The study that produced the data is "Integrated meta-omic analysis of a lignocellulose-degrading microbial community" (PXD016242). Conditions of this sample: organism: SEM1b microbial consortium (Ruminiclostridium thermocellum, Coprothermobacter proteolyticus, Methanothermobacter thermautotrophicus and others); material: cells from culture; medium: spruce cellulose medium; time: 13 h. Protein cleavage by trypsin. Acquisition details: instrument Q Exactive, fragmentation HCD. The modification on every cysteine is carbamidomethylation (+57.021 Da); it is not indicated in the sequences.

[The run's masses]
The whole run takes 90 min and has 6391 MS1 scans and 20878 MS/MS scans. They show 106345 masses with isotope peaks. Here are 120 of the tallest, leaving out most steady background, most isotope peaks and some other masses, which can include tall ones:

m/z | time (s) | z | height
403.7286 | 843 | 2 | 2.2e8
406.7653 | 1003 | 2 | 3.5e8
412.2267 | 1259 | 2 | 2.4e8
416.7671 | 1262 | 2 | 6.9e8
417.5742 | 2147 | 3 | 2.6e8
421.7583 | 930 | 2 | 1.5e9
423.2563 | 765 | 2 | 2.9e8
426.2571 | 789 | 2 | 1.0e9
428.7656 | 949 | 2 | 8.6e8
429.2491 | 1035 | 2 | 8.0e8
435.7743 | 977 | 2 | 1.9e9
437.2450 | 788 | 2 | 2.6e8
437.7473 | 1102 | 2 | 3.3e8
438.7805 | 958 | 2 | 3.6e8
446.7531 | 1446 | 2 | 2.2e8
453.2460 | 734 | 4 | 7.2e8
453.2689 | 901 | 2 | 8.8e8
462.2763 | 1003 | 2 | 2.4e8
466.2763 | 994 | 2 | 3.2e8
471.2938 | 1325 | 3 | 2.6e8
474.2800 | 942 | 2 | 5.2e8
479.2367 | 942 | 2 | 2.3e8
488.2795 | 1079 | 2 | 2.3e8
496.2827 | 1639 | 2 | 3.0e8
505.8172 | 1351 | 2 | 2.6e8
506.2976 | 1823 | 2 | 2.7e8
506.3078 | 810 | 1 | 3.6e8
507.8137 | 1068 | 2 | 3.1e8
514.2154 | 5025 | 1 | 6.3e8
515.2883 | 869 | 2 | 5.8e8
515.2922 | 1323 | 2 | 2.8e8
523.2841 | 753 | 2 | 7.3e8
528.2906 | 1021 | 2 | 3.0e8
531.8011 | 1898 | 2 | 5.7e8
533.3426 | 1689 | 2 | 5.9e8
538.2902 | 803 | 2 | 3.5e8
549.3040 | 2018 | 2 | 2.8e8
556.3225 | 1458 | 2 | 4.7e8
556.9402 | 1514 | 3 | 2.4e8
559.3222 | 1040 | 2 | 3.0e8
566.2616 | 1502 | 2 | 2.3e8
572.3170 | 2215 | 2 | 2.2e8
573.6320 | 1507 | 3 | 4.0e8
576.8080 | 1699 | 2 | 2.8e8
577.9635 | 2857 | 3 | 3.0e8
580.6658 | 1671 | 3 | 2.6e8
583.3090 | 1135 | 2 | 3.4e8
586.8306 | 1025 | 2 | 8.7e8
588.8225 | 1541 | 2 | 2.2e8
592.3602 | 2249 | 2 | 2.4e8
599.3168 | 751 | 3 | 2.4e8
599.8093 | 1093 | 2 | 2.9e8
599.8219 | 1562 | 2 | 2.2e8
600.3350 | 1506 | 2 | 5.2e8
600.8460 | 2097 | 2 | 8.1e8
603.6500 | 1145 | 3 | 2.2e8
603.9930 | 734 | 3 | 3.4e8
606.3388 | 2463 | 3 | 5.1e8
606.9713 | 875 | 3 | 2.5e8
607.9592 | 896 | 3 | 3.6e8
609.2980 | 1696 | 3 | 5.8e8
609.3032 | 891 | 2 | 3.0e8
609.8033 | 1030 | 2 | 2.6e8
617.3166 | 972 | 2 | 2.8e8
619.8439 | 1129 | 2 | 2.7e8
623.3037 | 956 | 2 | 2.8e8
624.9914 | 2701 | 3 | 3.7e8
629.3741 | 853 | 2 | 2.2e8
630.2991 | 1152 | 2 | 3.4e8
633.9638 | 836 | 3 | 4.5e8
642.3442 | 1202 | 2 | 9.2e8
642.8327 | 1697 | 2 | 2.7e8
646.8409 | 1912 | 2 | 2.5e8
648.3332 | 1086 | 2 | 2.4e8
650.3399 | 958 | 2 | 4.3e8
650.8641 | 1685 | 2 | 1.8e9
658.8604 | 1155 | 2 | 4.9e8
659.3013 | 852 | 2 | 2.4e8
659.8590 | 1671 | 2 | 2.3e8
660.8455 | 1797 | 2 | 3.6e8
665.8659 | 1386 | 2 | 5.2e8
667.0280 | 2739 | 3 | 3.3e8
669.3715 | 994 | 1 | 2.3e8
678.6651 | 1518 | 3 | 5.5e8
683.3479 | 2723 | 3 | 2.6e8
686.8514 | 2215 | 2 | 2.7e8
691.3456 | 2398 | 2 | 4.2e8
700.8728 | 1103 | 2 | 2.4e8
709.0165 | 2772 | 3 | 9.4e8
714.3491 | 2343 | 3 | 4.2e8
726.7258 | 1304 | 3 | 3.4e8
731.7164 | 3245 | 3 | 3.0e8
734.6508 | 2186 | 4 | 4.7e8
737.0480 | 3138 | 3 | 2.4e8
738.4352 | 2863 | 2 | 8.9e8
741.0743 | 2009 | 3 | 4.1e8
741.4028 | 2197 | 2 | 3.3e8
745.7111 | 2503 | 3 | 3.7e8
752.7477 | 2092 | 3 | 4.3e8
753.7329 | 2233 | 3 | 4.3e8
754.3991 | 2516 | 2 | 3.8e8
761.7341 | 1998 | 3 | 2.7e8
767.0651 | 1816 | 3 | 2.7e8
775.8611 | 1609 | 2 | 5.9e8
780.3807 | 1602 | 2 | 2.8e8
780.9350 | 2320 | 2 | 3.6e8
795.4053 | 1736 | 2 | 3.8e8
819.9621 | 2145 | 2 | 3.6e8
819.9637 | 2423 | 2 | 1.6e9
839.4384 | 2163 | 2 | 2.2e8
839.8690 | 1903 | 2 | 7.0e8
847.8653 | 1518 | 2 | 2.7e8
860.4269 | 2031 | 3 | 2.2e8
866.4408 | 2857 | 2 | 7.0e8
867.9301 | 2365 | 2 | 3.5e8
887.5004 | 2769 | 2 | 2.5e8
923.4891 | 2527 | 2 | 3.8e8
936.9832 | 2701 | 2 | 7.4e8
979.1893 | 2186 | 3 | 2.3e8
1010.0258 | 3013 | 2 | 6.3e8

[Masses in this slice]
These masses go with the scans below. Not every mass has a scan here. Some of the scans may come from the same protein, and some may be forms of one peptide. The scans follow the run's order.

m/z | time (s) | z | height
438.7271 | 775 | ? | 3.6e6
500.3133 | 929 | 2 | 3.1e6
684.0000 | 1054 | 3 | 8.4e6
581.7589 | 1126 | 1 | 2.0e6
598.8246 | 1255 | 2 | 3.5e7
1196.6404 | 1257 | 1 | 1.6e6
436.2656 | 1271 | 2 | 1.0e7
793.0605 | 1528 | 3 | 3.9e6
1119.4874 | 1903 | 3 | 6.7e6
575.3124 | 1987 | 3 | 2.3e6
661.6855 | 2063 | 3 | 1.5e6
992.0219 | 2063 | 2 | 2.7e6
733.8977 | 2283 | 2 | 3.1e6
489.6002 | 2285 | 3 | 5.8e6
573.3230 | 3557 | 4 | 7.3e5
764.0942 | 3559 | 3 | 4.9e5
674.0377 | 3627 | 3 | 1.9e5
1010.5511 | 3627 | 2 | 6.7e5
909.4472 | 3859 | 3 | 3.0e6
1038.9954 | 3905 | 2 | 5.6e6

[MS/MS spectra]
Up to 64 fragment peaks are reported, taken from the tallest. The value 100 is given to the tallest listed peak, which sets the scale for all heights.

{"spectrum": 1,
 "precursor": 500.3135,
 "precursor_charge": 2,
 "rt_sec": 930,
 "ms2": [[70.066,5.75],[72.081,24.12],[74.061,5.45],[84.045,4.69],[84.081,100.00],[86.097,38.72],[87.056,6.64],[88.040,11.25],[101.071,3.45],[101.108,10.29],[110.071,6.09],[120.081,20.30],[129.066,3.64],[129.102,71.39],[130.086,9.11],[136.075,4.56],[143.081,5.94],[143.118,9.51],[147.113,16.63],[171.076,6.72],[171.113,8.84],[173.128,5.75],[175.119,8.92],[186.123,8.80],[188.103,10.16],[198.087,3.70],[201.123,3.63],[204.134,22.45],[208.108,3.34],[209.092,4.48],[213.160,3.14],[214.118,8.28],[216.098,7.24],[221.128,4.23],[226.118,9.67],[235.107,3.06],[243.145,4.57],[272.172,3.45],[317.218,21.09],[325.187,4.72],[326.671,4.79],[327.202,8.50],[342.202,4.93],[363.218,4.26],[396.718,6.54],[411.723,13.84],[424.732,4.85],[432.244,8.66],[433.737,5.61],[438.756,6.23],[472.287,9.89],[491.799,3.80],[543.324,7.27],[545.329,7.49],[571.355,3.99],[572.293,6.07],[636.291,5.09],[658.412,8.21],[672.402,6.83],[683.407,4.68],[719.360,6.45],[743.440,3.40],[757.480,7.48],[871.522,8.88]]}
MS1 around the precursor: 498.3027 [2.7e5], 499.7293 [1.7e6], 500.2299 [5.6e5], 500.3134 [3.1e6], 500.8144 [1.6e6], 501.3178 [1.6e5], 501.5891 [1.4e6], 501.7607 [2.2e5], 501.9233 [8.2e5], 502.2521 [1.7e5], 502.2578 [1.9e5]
Marked peaks:
- imm(V), 72.081
- imm(K-NH3), 84.081
- imm(L/I), 86.097
- imm(N), 87.056
- imm(D), 88.040
- a1, 101.108
- y1-H2O, 129.102
- y1-NH3, 130.086
- y1, 147.113
- y2-H2O, 186.123
- y2, 204.134
- b2-NH3, 226.118
- b2, 243.145
- y3, 317.218
- b3-NH3, 325.187
- int NVI, 327.202
- int IID, 342.202
- y4, 432.244
- precursor-NH3++, 491.799
- y5, 545.329
- y6, 658.412
- b6, 683.407
- y7, 757.480
- y8, 871.522
Hits:
  KNVIIDLGK | confident

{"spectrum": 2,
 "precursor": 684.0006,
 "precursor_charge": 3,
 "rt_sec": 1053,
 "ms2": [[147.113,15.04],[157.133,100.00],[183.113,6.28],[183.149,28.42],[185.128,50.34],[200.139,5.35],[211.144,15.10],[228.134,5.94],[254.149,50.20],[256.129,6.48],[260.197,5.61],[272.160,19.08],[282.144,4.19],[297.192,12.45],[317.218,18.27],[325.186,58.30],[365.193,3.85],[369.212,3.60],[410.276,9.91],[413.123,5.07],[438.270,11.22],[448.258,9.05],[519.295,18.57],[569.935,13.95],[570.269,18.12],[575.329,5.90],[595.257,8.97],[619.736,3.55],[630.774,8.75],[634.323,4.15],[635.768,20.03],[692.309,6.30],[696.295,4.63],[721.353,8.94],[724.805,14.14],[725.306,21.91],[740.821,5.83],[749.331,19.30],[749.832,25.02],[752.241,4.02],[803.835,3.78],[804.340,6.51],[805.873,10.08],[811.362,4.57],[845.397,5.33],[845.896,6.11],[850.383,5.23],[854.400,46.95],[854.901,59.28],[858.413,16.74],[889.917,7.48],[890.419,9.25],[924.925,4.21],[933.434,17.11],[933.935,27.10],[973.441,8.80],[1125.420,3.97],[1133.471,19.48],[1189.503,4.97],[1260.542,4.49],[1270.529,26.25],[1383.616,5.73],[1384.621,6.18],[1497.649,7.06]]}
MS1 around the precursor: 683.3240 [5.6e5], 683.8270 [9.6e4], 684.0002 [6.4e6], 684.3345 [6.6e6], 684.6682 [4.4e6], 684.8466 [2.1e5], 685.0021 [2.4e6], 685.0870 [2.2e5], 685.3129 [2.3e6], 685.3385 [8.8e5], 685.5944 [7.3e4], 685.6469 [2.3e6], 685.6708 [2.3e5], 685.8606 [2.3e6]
Marked peaks: no assignments
Hits: no peptide assigned

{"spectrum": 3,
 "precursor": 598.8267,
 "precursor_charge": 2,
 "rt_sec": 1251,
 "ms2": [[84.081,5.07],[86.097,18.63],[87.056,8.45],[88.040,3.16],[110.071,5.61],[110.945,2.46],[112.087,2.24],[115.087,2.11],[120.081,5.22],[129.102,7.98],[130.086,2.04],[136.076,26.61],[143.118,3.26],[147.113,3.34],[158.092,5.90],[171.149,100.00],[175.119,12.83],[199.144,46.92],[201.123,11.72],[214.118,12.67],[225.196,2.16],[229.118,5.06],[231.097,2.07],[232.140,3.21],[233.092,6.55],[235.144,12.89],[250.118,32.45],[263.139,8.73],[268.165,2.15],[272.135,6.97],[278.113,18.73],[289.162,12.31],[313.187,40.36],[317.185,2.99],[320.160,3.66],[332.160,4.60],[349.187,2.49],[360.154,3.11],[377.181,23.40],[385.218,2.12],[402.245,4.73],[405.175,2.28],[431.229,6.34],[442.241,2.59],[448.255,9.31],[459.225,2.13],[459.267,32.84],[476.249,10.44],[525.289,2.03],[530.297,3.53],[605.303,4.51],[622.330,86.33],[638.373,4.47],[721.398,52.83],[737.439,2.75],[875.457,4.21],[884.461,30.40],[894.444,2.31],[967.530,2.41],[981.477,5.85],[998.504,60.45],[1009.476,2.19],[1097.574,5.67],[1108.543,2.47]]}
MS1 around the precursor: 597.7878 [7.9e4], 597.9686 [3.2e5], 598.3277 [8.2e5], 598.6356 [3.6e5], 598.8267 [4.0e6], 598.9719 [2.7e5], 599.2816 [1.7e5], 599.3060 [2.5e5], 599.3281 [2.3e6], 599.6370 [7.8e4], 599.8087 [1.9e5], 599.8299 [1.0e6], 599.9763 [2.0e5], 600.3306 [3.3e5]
Marked peaks:
- imm(L/I), 86.097
- imm(N), 87.056
- imm(R-NH3), 112.087
- imm(Y), 136.076
- y1-NH3, 158.092
- a2, 171.149
- y1, 175.119
- b2, 199.144
- int VN, 214.118
- y2, 232.140
- int YV-CO, 235.144
- int NY-CO, 250.118
- int YV, 263.139
- y3-NH3, 272.135
- int NY, 278.113
- y3, 289.162
- b3, 313.187
- int VYG, 320.160
- int VNY, 377.181
- y4-NH3, 385.218
- y4, 402.245
- y5-NH3, 442.241
- a4, 448.255
- b4-NH3, 459.225
- y5, 459.267
- b4, 476.249
- y6-NH3, 605.303
- y6, 622.330
- y7, 721.398
- y8, 884.461
- y9-NH3, 981.477
- y9, 998.504
- y10, 1097.574
Hits:
  VVNYVYGLGGR | confident

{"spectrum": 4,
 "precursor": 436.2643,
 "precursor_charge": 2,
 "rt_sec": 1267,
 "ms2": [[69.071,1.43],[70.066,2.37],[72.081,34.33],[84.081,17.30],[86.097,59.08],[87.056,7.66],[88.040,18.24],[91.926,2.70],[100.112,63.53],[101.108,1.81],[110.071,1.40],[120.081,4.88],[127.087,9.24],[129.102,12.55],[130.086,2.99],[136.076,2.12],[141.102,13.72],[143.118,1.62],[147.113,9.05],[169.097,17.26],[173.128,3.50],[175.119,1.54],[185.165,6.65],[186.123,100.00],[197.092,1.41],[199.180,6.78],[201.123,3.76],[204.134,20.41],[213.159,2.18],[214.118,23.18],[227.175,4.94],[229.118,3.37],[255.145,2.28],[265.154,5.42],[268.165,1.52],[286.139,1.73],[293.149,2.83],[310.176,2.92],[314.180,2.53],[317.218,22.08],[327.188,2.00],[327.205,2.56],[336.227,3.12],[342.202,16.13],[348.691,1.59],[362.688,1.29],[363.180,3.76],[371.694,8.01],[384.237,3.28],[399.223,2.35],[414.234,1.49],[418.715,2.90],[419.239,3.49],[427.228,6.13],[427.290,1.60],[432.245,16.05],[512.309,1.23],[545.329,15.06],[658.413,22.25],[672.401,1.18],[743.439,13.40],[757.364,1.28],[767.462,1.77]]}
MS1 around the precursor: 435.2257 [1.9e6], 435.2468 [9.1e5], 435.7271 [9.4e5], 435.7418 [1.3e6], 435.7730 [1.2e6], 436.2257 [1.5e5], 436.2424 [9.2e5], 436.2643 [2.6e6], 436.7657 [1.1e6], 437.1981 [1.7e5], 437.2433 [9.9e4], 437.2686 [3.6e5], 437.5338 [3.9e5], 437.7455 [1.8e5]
Relative to scan 1, the neutral mass is about 128.10 Da lighter. Shared peaks include that scan's y1, y2, y3, y4, y5 and y6.
Marked peaks:
- imm(V), 72.081
- imm(K-NH3), 84.081
- imm(L/I), 86.097
- a1, 87.056
- imm(D), 88.040
- imm(K), 101.108
- y1-H2O, 129.102
- y1-NH3, 130.086
- y1, 147.113
- int VI-CO, 185.165
- a2, 186.123
- b2-NH3, 197.092
- int II-CO, 199.180
- int ID-CO, 201.123
- y2, 204.134
- int VI, 213.159
- b2, 214.118
- int II, 227.175
- int ID, 229.118
- int DLG, 286.139
- b3-NH3, 310.176
- y3, 317.218
- b3, 327.205
- int IID, 342.202
- int IDLG, 399.223
- y4-H2O, 414.234
- y4, 432.245
- y5, 545.329
- y6, 658.413
Hits:
  NVIIDLGK | confident

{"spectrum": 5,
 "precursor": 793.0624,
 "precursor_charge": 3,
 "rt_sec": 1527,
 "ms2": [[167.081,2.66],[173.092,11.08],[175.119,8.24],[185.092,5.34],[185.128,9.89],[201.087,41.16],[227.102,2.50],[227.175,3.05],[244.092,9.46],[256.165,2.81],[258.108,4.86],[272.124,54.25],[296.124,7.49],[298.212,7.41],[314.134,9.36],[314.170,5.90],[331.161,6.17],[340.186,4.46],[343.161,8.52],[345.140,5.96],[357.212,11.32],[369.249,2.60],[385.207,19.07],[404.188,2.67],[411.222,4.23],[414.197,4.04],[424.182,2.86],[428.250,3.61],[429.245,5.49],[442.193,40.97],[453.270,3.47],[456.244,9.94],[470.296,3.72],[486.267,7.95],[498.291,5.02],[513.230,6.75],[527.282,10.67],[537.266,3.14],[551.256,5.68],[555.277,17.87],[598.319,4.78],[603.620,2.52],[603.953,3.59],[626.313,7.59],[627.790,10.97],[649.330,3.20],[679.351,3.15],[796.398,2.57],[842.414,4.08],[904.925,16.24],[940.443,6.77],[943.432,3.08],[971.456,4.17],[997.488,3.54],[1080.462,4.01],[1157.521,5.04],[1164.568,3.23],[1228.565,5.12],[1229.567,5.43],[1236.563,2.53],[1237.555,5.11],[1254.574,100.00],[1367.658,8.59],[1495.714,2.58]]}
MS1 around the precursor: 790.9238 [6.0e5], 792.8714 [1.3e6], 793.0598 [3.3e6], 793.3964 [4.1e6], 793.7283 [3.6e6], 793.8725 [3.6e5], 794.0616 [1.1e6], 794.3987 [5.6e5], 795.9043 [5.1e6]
Marked peaks:
- int PS-H2O, 167.081
- a2, 173.092
- y1, 175.119
- int PS, 185.092
- int AI, 185.128
- b2, 201.087
- int IL, 227.175
- int EQ, 258.108
- b3, 272.124
- int PSE-H2O, 296.124
- int AIL, 298.212
- int PSE, 314.134
- int EAI, 314.170
- int SEQ, 345.140
- a4, 357.212
- int AILA, 369.249
- b4, 385.207
- y3, 404.188
- int PSEQ, 442.193
- a5, 470.296
- b5, 498.291
- y4, 551.256
- int PSEQI, 555.277
- y10++, 627.790
- y5, 679.351
- y6, 842.414
- y15++, 904.925
- y16++, 940.443
- y7, 971.456
- y9, 1157.521
- y10-H2O, 1236.563
- y10-NH3, 1237.555
- y10, 1254.574
- y11, 1367.658
- y12, 1495.714
Hits:
  AEAILAPSEQIPGEEYKFNDR | confident
Probably mixed in: GDAIGEVM[Oxidation]FYGPGAGK [z=2] - b3 244.092, b5 414.197, y5 429.245, y6 486.267, y7 649.330, y8 796.398, y9 943.432, y12 1228.565

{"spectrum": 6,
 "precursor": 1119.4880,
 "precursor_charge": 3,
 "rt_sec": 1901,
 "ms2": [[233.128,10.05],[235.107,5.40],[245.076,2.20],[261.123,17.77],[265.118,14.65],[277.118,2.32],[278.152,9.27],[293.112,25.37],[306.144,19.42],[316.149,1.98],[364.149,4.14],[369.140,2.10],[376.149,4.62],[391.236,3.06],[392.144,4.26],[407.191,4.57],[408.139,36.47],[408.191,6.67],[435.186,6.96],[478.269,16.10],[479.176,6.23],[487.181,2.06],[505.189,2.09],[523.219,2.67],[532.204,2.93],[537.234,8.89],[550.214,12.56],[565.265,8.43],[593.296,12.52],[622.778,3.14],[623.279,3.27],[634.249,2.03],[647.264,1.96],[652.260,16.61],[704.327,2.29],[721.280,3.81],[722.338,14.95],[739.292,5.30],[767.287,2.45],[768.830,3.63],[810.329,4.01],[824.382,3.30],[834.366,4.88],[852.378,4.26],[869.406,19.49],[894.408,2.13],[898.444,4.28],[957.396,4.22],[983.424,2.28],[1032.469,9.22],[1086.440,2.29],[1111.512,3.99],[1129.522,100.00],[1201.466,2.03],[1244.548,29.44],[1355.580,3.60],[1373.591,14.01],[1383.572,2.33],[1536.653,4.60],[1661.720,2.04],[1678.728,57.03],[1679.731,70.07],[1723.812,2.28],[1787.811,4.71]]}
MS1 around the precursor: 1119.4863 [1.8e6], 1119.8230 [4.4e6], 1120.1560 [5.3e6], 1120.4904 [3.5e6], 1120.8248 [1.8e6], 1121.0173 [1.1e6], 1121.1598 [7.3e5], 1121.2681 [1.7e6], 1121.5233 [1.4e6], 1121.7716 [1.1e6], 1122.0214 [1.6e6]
Marked peaks: no assignments
Hits: none found

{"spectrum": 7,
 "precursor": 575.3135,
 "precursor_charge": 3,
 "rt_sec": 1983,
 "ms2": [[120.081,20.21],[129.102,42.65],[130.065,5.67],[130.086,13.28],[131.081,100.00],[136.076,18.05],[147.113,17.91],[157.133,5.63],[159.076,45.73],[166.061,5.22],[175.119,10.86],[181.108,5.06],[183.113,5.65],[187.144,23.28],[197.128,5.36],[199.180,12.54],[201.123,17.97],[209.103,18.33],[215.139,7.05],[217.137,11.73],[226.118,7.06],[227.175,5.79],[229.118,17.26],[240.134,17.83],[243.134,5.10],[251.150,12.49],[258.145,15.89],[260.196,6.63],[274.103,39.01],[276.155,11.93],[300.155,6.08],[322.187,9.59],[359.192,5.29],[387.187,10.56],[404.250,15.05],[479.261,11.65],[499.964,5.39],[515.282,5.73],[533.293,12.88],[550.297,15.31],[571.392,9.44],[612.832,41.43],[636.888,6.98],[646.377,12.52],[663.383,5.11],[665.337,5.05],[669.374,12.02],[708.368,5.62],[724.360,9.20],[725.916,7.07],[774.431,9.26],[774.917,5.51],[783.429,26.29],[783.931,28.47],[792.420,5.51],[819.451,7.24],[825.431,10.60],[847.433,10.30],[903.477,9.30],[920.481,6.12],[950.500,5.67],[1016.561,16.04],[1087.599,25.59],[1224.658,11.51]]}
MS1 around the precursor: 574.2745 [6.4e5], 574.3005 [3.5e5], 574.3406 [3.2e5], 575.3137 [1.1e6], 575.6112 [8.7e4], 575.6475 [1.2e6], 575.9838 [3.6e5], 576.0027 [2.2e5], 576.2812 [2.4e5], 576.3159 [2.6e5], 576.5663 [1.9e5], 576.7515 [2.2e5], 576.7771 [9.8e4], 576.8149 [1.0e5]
Marked peaks:
- y1-H2O, 129.102
- y1-NH3, 130.086
- a2, 131.081
- y1, 147.113
- b2, 159.076
- int HA-CO, 181.108
- int LI-CO, 199.180
- int DL-CO, 201.123
- int HA, 209.103
- int LE-CO, 215.139
- int LI, 227.175
- int DL, 229.118
- int LE, 243.134
- int IH, 251.150
- y2-H2O, 258.145
- b3, 274.103
- y2, 276.155
- int ADL, 300.155
- int IHA, 322.187
- a4, 359.192
- b4, 387.187
- y3, 404.250
- int DLIH, 479.261
- y4-H2O, 515.282
- y4, 533.293
- y10++, 612.832
- y5, 646.377
- y11++, 669.374
- b7, 708.368
- y12++, 725.916
- y6, 774.431
- y13-NH3++, 774.917
- y13++, 783.429
- y13++ M+1, 783.931
- y7, 903.477
- b9, 950.500
- y8, 1016.561
- y9, 1087.599
- y10, 1224.658
Hits:
  SADLIHALEQLEKEK | confident

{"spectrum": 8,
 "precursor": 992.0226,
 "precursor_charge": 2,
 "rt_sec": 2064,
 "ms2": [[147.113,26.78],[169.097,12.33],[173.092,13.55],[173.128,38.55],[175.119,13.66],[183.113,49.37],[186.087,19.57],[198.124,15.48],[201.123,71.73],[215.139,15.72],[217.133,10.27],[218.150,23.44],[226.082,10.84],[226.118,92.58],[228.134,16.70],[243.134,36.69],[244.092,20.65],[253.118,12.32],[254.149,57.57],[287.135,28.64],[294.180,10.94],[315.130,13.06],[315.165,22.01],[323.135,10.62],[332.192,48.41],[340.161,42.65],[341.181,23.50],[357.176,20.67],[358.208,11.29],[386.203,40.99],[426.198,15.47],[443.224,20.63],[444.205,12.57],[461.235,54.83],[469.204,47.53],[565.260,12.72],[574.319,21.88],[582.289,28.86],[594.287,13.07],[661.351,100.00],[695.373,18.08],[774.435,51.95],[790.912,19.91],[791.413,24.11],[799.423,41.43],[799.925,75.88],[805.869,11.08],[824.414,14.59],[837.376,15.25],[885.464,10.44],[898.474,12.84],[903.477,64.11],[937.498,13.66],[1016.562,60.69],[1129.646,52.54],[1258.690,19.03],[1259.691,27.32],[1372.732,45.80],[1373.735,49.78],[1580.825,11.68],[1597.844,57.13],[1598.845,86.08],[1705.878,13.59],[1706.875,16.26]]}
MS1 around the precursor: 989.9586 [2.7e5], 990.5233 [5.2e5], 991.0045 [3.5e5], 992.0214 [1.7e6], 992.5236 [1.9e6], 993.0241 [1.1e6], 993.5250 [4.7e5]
Marked peaks:
- y1, 147.113
- int TA, 173.092
- a2, 173.128
- b2-H2O, 183.113
- int AN, 186.087
- int PQ-CO, 198.124
- b2, 201.123
- int EL-CO, 215.139
- y2, 218.150
- int NE-H2O, 226.082
- int PQ, 226.118
- int EL, 243.134
- int NE, 244.092
- b3-H2O, 254.149
- int TAN, 287.135
- int ENA, 315.130
- y3-NH3, 315.165
- y3, 332.192
- int NPQ, 340.161
- int NEL, 357.176
- a4, 358.208
- b4, 386.203
- y4-H2O, 443.224
- y4-NH3, 444.205
- y4, 461.235
- int PQNE, 469.204
- y5, 574.319
- int PQNEL, 582.289
- b6-NH3, 594.287
- y6, 661.351
- int PQNELL, 695.373
- y7, 774.435
- y14-NH3++, 790.912
- y14-NH3++ M+1, 791.413
- y14++, 799.423
- y14++ M+1, 799.925
- b8-NH3, 837.376
- y8-H2O, 885.464
- y8, 903.477
- y9, 1016.562
- y10, 1129.646
- y11, 1258.690
- y11 M+1, 1259.691
- y12, 1372.732
- y12 M+1, 1373.735
- y14-NH3, 1580.825
- y14, 1597.844
- y14 M+1, 1598.845
Hits:
  VTANPQNELLEISIENAK | confident

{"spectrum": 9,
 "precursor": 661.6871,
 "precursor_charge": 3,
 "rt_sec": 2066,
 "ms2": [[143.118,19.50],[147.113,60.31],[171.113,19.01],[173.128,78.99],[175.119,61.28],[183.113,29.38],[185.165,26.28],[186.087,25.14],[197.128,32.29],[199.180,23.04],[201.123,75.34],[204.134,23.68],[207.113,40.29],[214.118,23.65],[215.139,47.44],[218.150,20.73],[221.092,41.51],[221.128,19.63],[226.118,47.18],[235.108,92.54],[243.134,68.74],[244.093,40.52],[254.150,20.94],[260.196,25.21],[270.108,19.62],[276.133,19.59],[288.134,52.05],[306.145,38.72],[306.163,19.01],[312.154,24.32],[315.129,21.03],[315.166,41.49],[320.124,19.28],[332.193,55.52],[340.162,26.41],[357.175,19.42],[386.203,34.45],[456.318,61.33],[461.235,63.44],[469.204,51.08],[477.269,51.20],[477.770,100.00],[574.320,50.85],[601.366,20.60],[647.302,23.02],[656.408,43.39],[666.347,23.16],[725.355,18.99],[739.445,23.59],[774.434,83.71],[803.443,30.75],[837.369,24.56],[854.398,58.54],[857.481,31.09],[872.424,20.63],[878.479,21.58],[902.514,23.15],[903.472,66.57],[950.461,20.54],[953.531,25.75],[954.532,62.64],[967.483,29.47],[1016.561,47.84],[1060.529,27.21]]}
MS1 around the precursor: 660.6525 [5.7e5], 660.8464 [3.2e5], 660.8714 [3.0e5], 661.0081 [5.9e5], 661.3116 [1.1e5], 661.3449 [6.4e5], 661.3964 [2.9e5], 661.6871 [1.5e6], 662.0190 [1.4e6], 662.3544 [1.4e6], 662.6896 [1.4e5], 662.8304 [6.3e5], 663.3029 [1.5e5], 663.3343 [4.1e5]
Same neutral mass as scan 8, at another charge and at about the same time. Recurring here: that scan's y1, y2, y3, y4, y5, y7, y8 and y9.
Marked peaks:
- y1, 147.113
- a2, 173.128
- b2-H2O, 183.113
- b2, 201.123
- y2, 218.150
- b3-H2O, 254.150
- int ENA, 315.129
- y3-NH3, 315.166
- y3, 332.193
- int NPQ, 340.162
- int NEL, 357.175
- b4, 386.203
- y4, 461.235
- int PQNE, 469.204
- y5, 574.320
- b7, 725.355
- y7, 774.434
- b8-NH3, 837.369
- b8, 854.398
- y8, 903.472
- b9-NH3, 950.461
- b9, 967.483
- y9, 1016.561
Hits:
  VTANPQNELLEISIENAK | confident

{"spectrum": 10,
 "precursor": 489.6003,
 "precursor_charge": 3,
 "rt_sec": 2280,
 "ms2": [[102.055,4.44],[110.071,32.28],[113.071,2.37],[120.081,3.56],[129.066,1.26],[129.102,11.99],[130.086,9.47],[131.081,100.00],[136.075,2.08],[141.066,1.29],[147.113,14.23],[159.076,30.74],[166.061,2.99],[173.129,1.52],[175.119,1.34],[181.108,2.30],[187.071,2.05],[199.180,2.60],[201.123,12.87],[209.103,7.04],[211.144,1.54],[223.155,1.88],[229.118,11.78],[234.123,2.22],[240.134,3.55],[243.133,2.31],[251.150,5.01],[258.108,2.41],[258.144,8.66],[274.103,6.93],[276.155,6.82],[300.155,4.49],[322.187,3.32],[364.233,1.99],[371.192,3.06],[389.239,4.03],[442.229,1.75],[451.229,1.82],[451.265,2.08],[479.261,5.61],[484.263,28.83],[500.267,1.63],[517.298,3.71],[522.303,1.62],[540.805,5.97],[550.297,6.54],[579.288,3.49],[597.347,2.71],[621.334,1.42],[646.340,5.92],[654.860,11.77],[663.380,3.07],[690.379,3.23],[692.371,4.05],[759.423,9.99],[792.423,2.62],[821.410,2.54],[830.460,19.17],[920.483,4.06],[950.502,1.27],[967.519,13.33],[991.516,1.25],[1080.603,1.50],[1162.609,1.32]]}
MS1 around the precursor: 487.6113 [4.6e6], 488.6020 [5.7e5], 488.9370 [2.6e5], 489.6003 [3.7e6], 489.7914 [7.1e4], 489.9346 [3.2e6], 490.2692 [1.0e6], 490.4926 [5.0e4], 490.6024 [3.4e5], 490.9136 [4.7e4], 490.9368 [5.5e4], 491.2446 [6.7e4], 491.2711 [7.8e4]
Against scan 7, the neutral mass is about 257.14 Da lighter. The peaks in common include that scan's b2, b3, b9, y1 and y2. Moved by the same mass: that scan's y5 to 389.239 (y3 here), y6 to 517.298 (y4 here), y7 to 646.340 (y5 here), y8 to 759.423 (y6 here), y9 to 830.460 (y7 here).
Marked peaks:
- imm(E), 102.055
- imm(H), 110.071
- y1-H2O, 129.102
- y1-NH3, 130.086
- a2, 131.081
- b2-H2O, 141.066
- y1, 147.113
- b2, 159.076
- int HA-CO, 181.108
- int AD, 187.071
- int DL-CO, 201.123
- int HA, 209.103
- int IH-CO, 223.155
- int DL, 229.118
- int LE, 243.133
- int IH, 251.150
- int EQ, 258.108
- y2-H2O, 258.144
- b3, 274.103
- y2, 276.155
- int ADL, 300.155
- int IHA, 322.187
- int LIH, 364.233
- int LEQ, 371.192
- y3, 389.239
- int ALEQ, 442.229
- int HALE, 451.229
- int DLIH, 479.261
- y8++, 484.263
- b5, 500.267
- y4, 517.298
- y9++, 540.805
- y10++, 597.347
- y5, 646.340
- y11++, 654.860
- y12++, 690.379
- y6, 759.423
- y7, 830.460
- b9, 950.502
- y8, 967.519
- y9, 1080.603
Hits:
  SADLIHALEQLEK | confident

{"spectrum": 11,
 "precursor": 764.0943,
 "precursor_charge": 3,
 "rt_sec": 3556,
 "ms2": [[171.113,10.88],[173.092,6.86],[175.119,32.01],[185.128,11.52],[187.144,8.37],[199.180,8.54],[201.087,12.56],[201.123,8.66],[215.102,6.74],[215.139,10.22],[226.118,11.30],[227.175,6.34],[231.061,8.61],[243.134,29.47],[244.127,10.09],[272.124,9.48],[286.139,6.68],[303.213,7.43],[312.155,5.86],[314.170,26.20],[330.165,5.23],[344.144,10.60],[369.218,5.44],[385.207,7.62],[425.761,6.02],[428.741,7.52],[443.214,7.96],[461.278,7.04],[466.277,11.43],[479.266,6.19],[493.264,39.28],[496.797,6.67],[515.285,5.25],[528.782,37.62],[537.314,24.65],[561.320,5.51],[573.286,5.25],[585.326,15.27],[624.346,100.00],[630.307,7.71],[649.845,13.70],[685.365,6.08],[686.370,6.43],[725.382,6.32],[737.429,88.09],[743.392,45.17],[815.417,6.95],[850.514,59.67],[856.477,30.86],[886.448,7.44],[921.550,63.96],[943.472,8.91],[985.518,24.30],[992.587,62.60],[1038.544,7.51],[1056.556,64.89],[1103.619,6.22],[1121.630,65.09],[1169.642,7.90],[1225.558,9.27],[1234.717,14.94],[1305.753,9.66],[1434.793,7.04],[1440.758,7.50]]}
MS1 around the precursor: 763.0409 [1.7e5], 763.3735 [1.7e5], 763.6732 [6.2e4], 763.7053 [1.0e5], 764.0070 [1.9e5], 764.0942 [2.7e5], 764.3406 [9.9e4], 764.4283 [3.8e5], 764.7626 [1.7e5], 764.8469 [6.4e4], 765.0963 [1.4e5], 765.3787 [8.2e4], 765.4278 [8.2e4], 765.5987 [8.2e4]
Marked peaks:
- b2, 171.113
- int EA-CO, 173.092
- y1, 175.119
- int AI, 185.128
- int TL-CO, 187.144
- int LI-CO, 199.180
- int EA, 201.087
- int IS, 201.123
- int TL, 215.139
- int LI, 227.175
- int IE, 243.134
- int DK, 244.127
- int EAA, 272.124
- b3, 286.139
- y2, 303.213
- int DTL-H2O, 312.155
- int IEA, 314.170
- int DTL, 330.165
- y6++, 369.218
- int AIEA, 385.207
- y7++, 425.761
- b8++, 428.741
- int EAIE, 443.214
- y8++, 461.278
- y3, 466.277
- b9++, 493.264
- y9++, 496.797
- b10++, 528.782
- y4, 537.314
- y10++, 561.320
- b11++, 585.326
- y5, 624.346
- b6, 630.307
- b12++, 649.845
- b13++, 685.365
- b7-H2O, 725.382
- y6, 737.429
- b7, 743.392
- y7, 850.514
- b8, 856.477
- y8, 921.550
- b9, 985.518
- y9, 992.587
- b10-H2O, 1038.544
- b10, 1056.556
- y10-H2O, 1103.619
- y10, 1121.630
- b11, 1169.642
- y11, 1234.717
- y12, 1305.753
- y13, 1434.793
- b14, 1440.758
Hits:
  GIDKDTLIEAIEAALISAYKR | confident

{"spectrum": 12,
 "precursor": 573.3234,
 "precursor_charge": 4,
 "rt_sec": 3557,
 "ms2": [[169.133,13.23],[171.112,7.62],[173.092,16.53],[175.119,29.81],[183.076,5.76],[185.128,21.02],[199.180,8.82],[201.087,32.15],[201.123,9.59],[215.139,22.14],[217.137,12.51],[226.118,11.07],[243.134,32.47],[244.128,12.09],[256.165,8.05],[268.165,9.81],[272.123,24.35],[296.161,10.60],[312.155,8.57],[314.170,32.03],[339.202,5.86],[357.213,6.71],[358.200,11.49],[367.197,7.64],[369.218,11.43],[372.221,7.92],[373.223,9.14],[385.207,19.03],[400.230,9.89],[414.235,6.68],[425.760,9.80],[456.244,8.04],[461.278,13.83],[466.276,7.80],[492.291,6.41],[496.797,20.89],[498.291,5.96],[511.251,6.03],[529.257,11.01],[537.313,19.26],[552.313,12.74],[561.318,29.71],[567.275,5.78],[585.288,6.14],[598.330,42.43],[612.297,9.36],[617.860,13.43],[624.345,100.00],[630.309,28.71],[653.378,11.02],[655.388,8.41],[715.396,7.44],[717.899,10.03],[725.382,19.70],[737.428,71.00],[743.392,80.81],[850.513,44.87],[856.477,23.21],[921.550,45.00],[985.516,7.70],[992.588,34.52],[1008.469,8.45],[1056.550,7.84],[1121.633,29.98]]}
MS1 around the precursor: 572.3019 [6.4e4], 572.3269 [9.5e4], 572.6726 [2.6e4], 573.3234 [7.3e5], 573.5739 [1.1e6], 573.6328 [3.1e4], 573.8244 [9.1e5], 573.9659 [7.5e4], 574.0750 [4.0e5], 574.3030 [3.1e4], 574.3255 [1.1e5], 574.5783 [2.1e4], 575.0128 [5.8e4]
The same neutral mass as scan 11, in a different charge state and at about the same time. Recurring here: scan 11's y7, y7++, y8, y8++, y9, y9++, y10 and y10++.
Marked peaks:
- b2, 171.112
- int EA-CO, 173.092
- y1, 175.119
- int EA-H2O, 183.076
- int AI, 185.128
- int EA, 201.087
- int IS, 201.123
- int TL, 215.139
- int IE, 243.134
- int DK, 244.128
- int AAL, 256.165
- int EAA, 272.123
- int IEA-H2O, 296.161
- int IEA, 314.170
- int IDK, 357.213
- y6++, 369.218
- int AIEA, 385.207
- b4, 414.235
- y7++, 425.760
- y8++, 461.278
- y3, 466.276
- y9++, 496.797
- b5-H2O, 511.251
- b5, 529.257
- y4, 537.313
- y10-H2O++, 552.313
- y10++, 561.318
- b6-H2O, 612.297
- y11++, 617.860
- y5, 624.345
- b6, 630.309
- y12++, 653.378
- a7, 715.396
- y13++, 717.899
- b7-H2O, 725.382
- y6, 737.428
- b7, 743.392
- y7, 850.513
- b8, 856.477
- y8, 921.550
- b9, 985.516
- y9, 992.588
- b10, 1056.550
- y10, 1121.633
Hits:
  GIDKDTLIEAIEAALISAYKR | confident

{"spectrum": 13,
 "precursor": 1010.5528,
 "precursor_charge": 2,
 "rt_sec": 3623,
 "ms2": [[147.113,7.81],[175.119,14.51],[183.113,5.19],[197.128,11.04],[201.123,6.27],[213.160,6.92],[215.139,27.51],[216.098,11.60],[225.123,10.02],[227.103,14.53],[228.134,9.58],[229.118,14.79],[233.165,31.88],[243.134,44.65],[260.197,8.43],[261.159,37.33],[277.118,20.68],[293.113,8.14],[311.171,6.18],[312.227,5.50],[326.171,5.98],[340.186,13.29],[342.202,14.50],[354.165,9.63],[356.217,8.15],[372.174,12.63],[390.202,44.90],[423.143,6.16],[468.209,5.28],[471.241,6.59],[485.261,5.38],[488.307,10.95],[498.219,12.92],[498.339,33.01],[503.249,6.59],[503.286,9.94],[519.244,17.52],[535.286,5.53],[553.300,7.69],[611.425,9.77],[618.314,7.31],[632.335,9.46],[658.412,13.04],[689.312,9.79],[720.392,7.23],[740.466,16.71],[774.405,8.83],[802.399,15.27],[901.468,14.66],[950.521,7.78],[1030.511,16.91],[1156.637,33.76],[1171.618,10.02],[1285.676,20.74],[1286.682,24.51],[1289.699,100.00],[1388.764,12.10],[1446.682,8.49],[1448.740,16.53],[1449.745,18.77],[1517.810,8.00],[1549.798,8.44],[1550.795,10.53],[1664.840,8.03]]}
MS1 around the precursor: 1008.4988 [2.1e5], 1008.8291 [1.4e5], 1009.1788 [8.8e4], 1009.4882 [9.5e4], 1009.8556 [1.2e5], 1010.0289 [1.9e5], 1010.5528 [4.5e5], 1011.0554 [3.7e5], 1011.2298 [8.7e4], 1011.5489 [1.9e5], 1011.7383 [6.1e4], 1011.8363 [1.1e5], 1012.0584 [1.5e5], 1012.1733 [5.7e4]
Marked peaks:
- y1, 147.113
- a2, 233.165
- y2, 260.197
- b2, 261.159
- int EVP, 326.171
- int PEI, 340.186
- int LEV, 342.202
- int ELE-H2O, 354.165
- int ELE, 372.174
- b3, 390.202
- int ELEV, 471.241
- y4, 488.307
- int PEIY, 503.249
- b4, 503.286
- int FELE, 519.244
- y6, 658.412
- int PEIYEG, 689.312
- y8, 950.521
- y11, 1289.699
- y12, 1388.764
- y13, 1517.810
Hits:
  LFELEVPEIYEGIVEIK | confident
Probably mixed in: ELLNTYEFPGDEIPIIR [z=2] - y1 175.119, b2 243.134, b3 356.217, y4 498.339, y5 611.425, y6 740.466, y10 1156.637, y11 1285.676, y12 1448.740, y13 1549.798

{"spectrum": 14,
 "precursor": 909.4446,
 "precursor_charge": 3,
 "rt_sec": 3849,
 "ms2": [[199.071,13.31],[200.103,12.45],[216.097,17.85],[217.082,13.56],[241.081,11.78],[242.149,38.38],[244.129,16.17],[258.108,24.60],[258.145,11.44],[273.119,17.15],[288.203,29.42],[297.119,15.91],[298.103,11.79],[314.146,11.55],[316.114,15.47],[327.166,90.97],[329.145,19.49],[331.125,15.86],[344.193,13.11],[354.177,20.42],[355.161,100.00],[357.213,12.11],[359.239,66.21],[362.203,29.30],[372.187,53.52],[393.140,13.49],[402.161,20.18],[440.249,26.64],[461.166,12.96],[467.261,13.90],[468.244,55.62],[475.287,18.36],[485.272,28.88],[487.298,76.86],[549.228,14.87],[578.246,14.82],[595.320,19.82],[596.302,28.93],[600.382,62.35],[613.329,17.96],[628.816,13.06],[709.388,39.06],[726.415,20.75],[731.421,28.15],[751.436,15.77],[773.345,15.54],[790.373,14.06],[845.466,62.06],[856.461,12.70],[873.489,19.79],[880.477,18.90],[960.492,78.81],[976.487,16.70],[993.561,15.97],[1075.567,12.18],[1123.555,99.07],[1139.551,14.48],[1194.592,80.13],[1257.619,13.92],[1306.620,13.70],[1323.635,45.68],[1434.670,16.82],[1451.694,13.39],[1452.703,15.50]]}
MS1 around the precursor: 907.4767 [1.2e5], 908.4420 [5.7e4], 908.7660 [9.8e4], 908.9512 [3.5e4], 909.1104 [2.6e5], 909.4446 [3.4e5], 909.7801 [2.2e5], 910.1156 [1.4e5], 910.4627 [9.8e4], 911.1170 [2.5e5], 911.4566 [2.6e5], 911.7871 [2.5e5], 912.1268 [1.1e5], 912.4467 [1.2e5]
Marked peaks:
- b2, 200.103
- y2, 288.203
- y3, 359.239
- y4, 487.298
- y5, 600.382
- y8, 976.487
- y9, 1139.551
Hits:
  QAGVIQLFSENAQEAYDNM[Oxidation]IQAIR picked at isotope +1 | doubtful
  Q[Deamidated]AGVIQLFSENAQEAYDNM[Oxidation]IQAIR | doubtful
  QAGVIQLFSEN[Deamidated]AQEAYDNM[Oxidation]IQAIR | doubtful
  QAGVIQLFSENAQ[Deamidated]EAYDNM[Oxidation]IQAIR | doubtful
The extra dalton could be deamidation or an isotope peak.

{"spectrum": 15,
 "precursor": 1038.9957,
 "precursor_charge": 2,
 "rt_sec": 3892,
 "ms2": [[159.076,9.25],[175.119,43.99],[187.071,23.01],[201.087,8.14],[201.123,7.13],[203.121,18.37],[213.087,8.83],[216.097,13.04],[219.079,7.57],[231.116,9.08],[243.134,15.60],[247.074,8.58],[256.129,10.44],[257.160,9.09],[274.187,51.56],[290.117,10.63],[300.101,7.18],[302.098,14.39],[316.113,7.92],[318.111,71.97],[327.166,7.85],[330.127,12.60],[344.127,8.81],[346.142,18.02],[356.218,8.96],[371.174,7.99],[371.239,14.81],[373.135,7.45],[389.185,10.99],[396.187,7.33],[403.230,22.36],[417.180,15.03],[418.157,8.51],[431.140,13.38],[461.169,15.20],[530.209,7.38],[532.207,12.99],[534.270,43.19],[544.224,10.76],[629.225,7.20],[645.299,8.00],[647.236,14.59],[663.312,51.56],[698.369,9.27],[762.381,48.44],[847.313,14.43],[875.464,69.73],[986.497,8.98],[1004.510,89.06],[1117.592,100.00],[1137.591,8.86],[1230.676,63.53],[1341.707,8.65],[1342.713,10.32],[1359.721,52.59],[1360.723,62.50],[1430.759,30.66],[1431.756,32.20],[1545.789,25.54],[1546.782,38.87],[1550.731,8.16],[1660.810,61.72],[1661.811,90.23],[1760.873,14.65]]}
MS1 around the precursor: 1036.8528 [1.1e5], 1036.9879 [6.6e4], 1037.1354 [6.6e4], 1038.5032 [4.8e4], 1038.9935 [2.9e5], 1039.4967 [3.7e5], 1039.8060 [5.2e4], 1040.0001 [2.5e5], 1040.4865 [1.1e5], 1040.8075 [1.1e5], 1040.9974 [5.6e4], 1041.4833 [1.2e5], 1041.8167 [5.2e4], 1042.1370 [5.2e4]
Marked peaks: no assignments
Hits: unidentified

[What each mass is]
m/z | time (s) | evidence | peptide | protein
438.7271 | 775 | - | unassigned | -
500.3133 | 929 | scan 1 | KNVIIDLGK | nusA
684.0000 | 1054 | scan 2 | unassigned | -
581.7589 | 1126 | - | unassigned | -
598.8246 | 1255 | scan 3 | VVNYVYGLGGR | porA
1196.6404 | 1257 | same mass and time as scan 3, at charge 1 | VVNYVYGLGGR | porA
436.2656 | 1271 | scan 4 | NVIIDLGK | nusA
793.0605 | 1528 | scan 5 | AEAILAPSEQIPGEEYKFNDR | nusA
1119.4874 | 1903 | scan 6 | unassigned | -
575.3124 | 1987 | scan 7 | SADLIHALEQLEKEK | nusA
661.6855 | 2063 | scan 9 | VTANPQNELLEISIENAK | nusA
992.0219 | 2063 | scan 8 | VTANPQNELLEISIENAK | nusA
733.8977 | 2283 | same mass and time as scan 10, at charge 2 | SADLIHALEQLEK | nusA
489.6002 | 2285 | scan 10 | SADLIHALEQLEK | nusA
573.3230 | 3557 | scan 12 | GIDKDTLIEAIEAALISAYKR | nusA
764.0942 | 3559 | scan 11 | GIDKDTLIEAIEAALISAYKR | nusA
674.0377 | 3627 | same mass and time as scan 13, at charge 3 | LFELEVPEIYEGIVEIK | nusA
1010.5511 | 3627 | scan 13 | LFELEVPEIYEGIVEIK | nusA
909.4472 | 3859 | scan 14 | QAGVIQLFSENAQEAYDNM[Oxidation]IQAIR picked at isotope +1 (only a guess) | porA, if the peptide is right
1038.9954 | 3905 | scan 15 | unassigned | -

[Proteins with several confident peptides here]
- Scans 1, 4, 5, 7, 8, 9, 10, 11, 12 and 13: 8 peptides of Transcription termination/antitermination protein NusA (nusA, A3DE47, Acetivibrio thermocellus). These scans cover residues 2-37, 64-81, 148-177 and 207-223 of its 404 residues.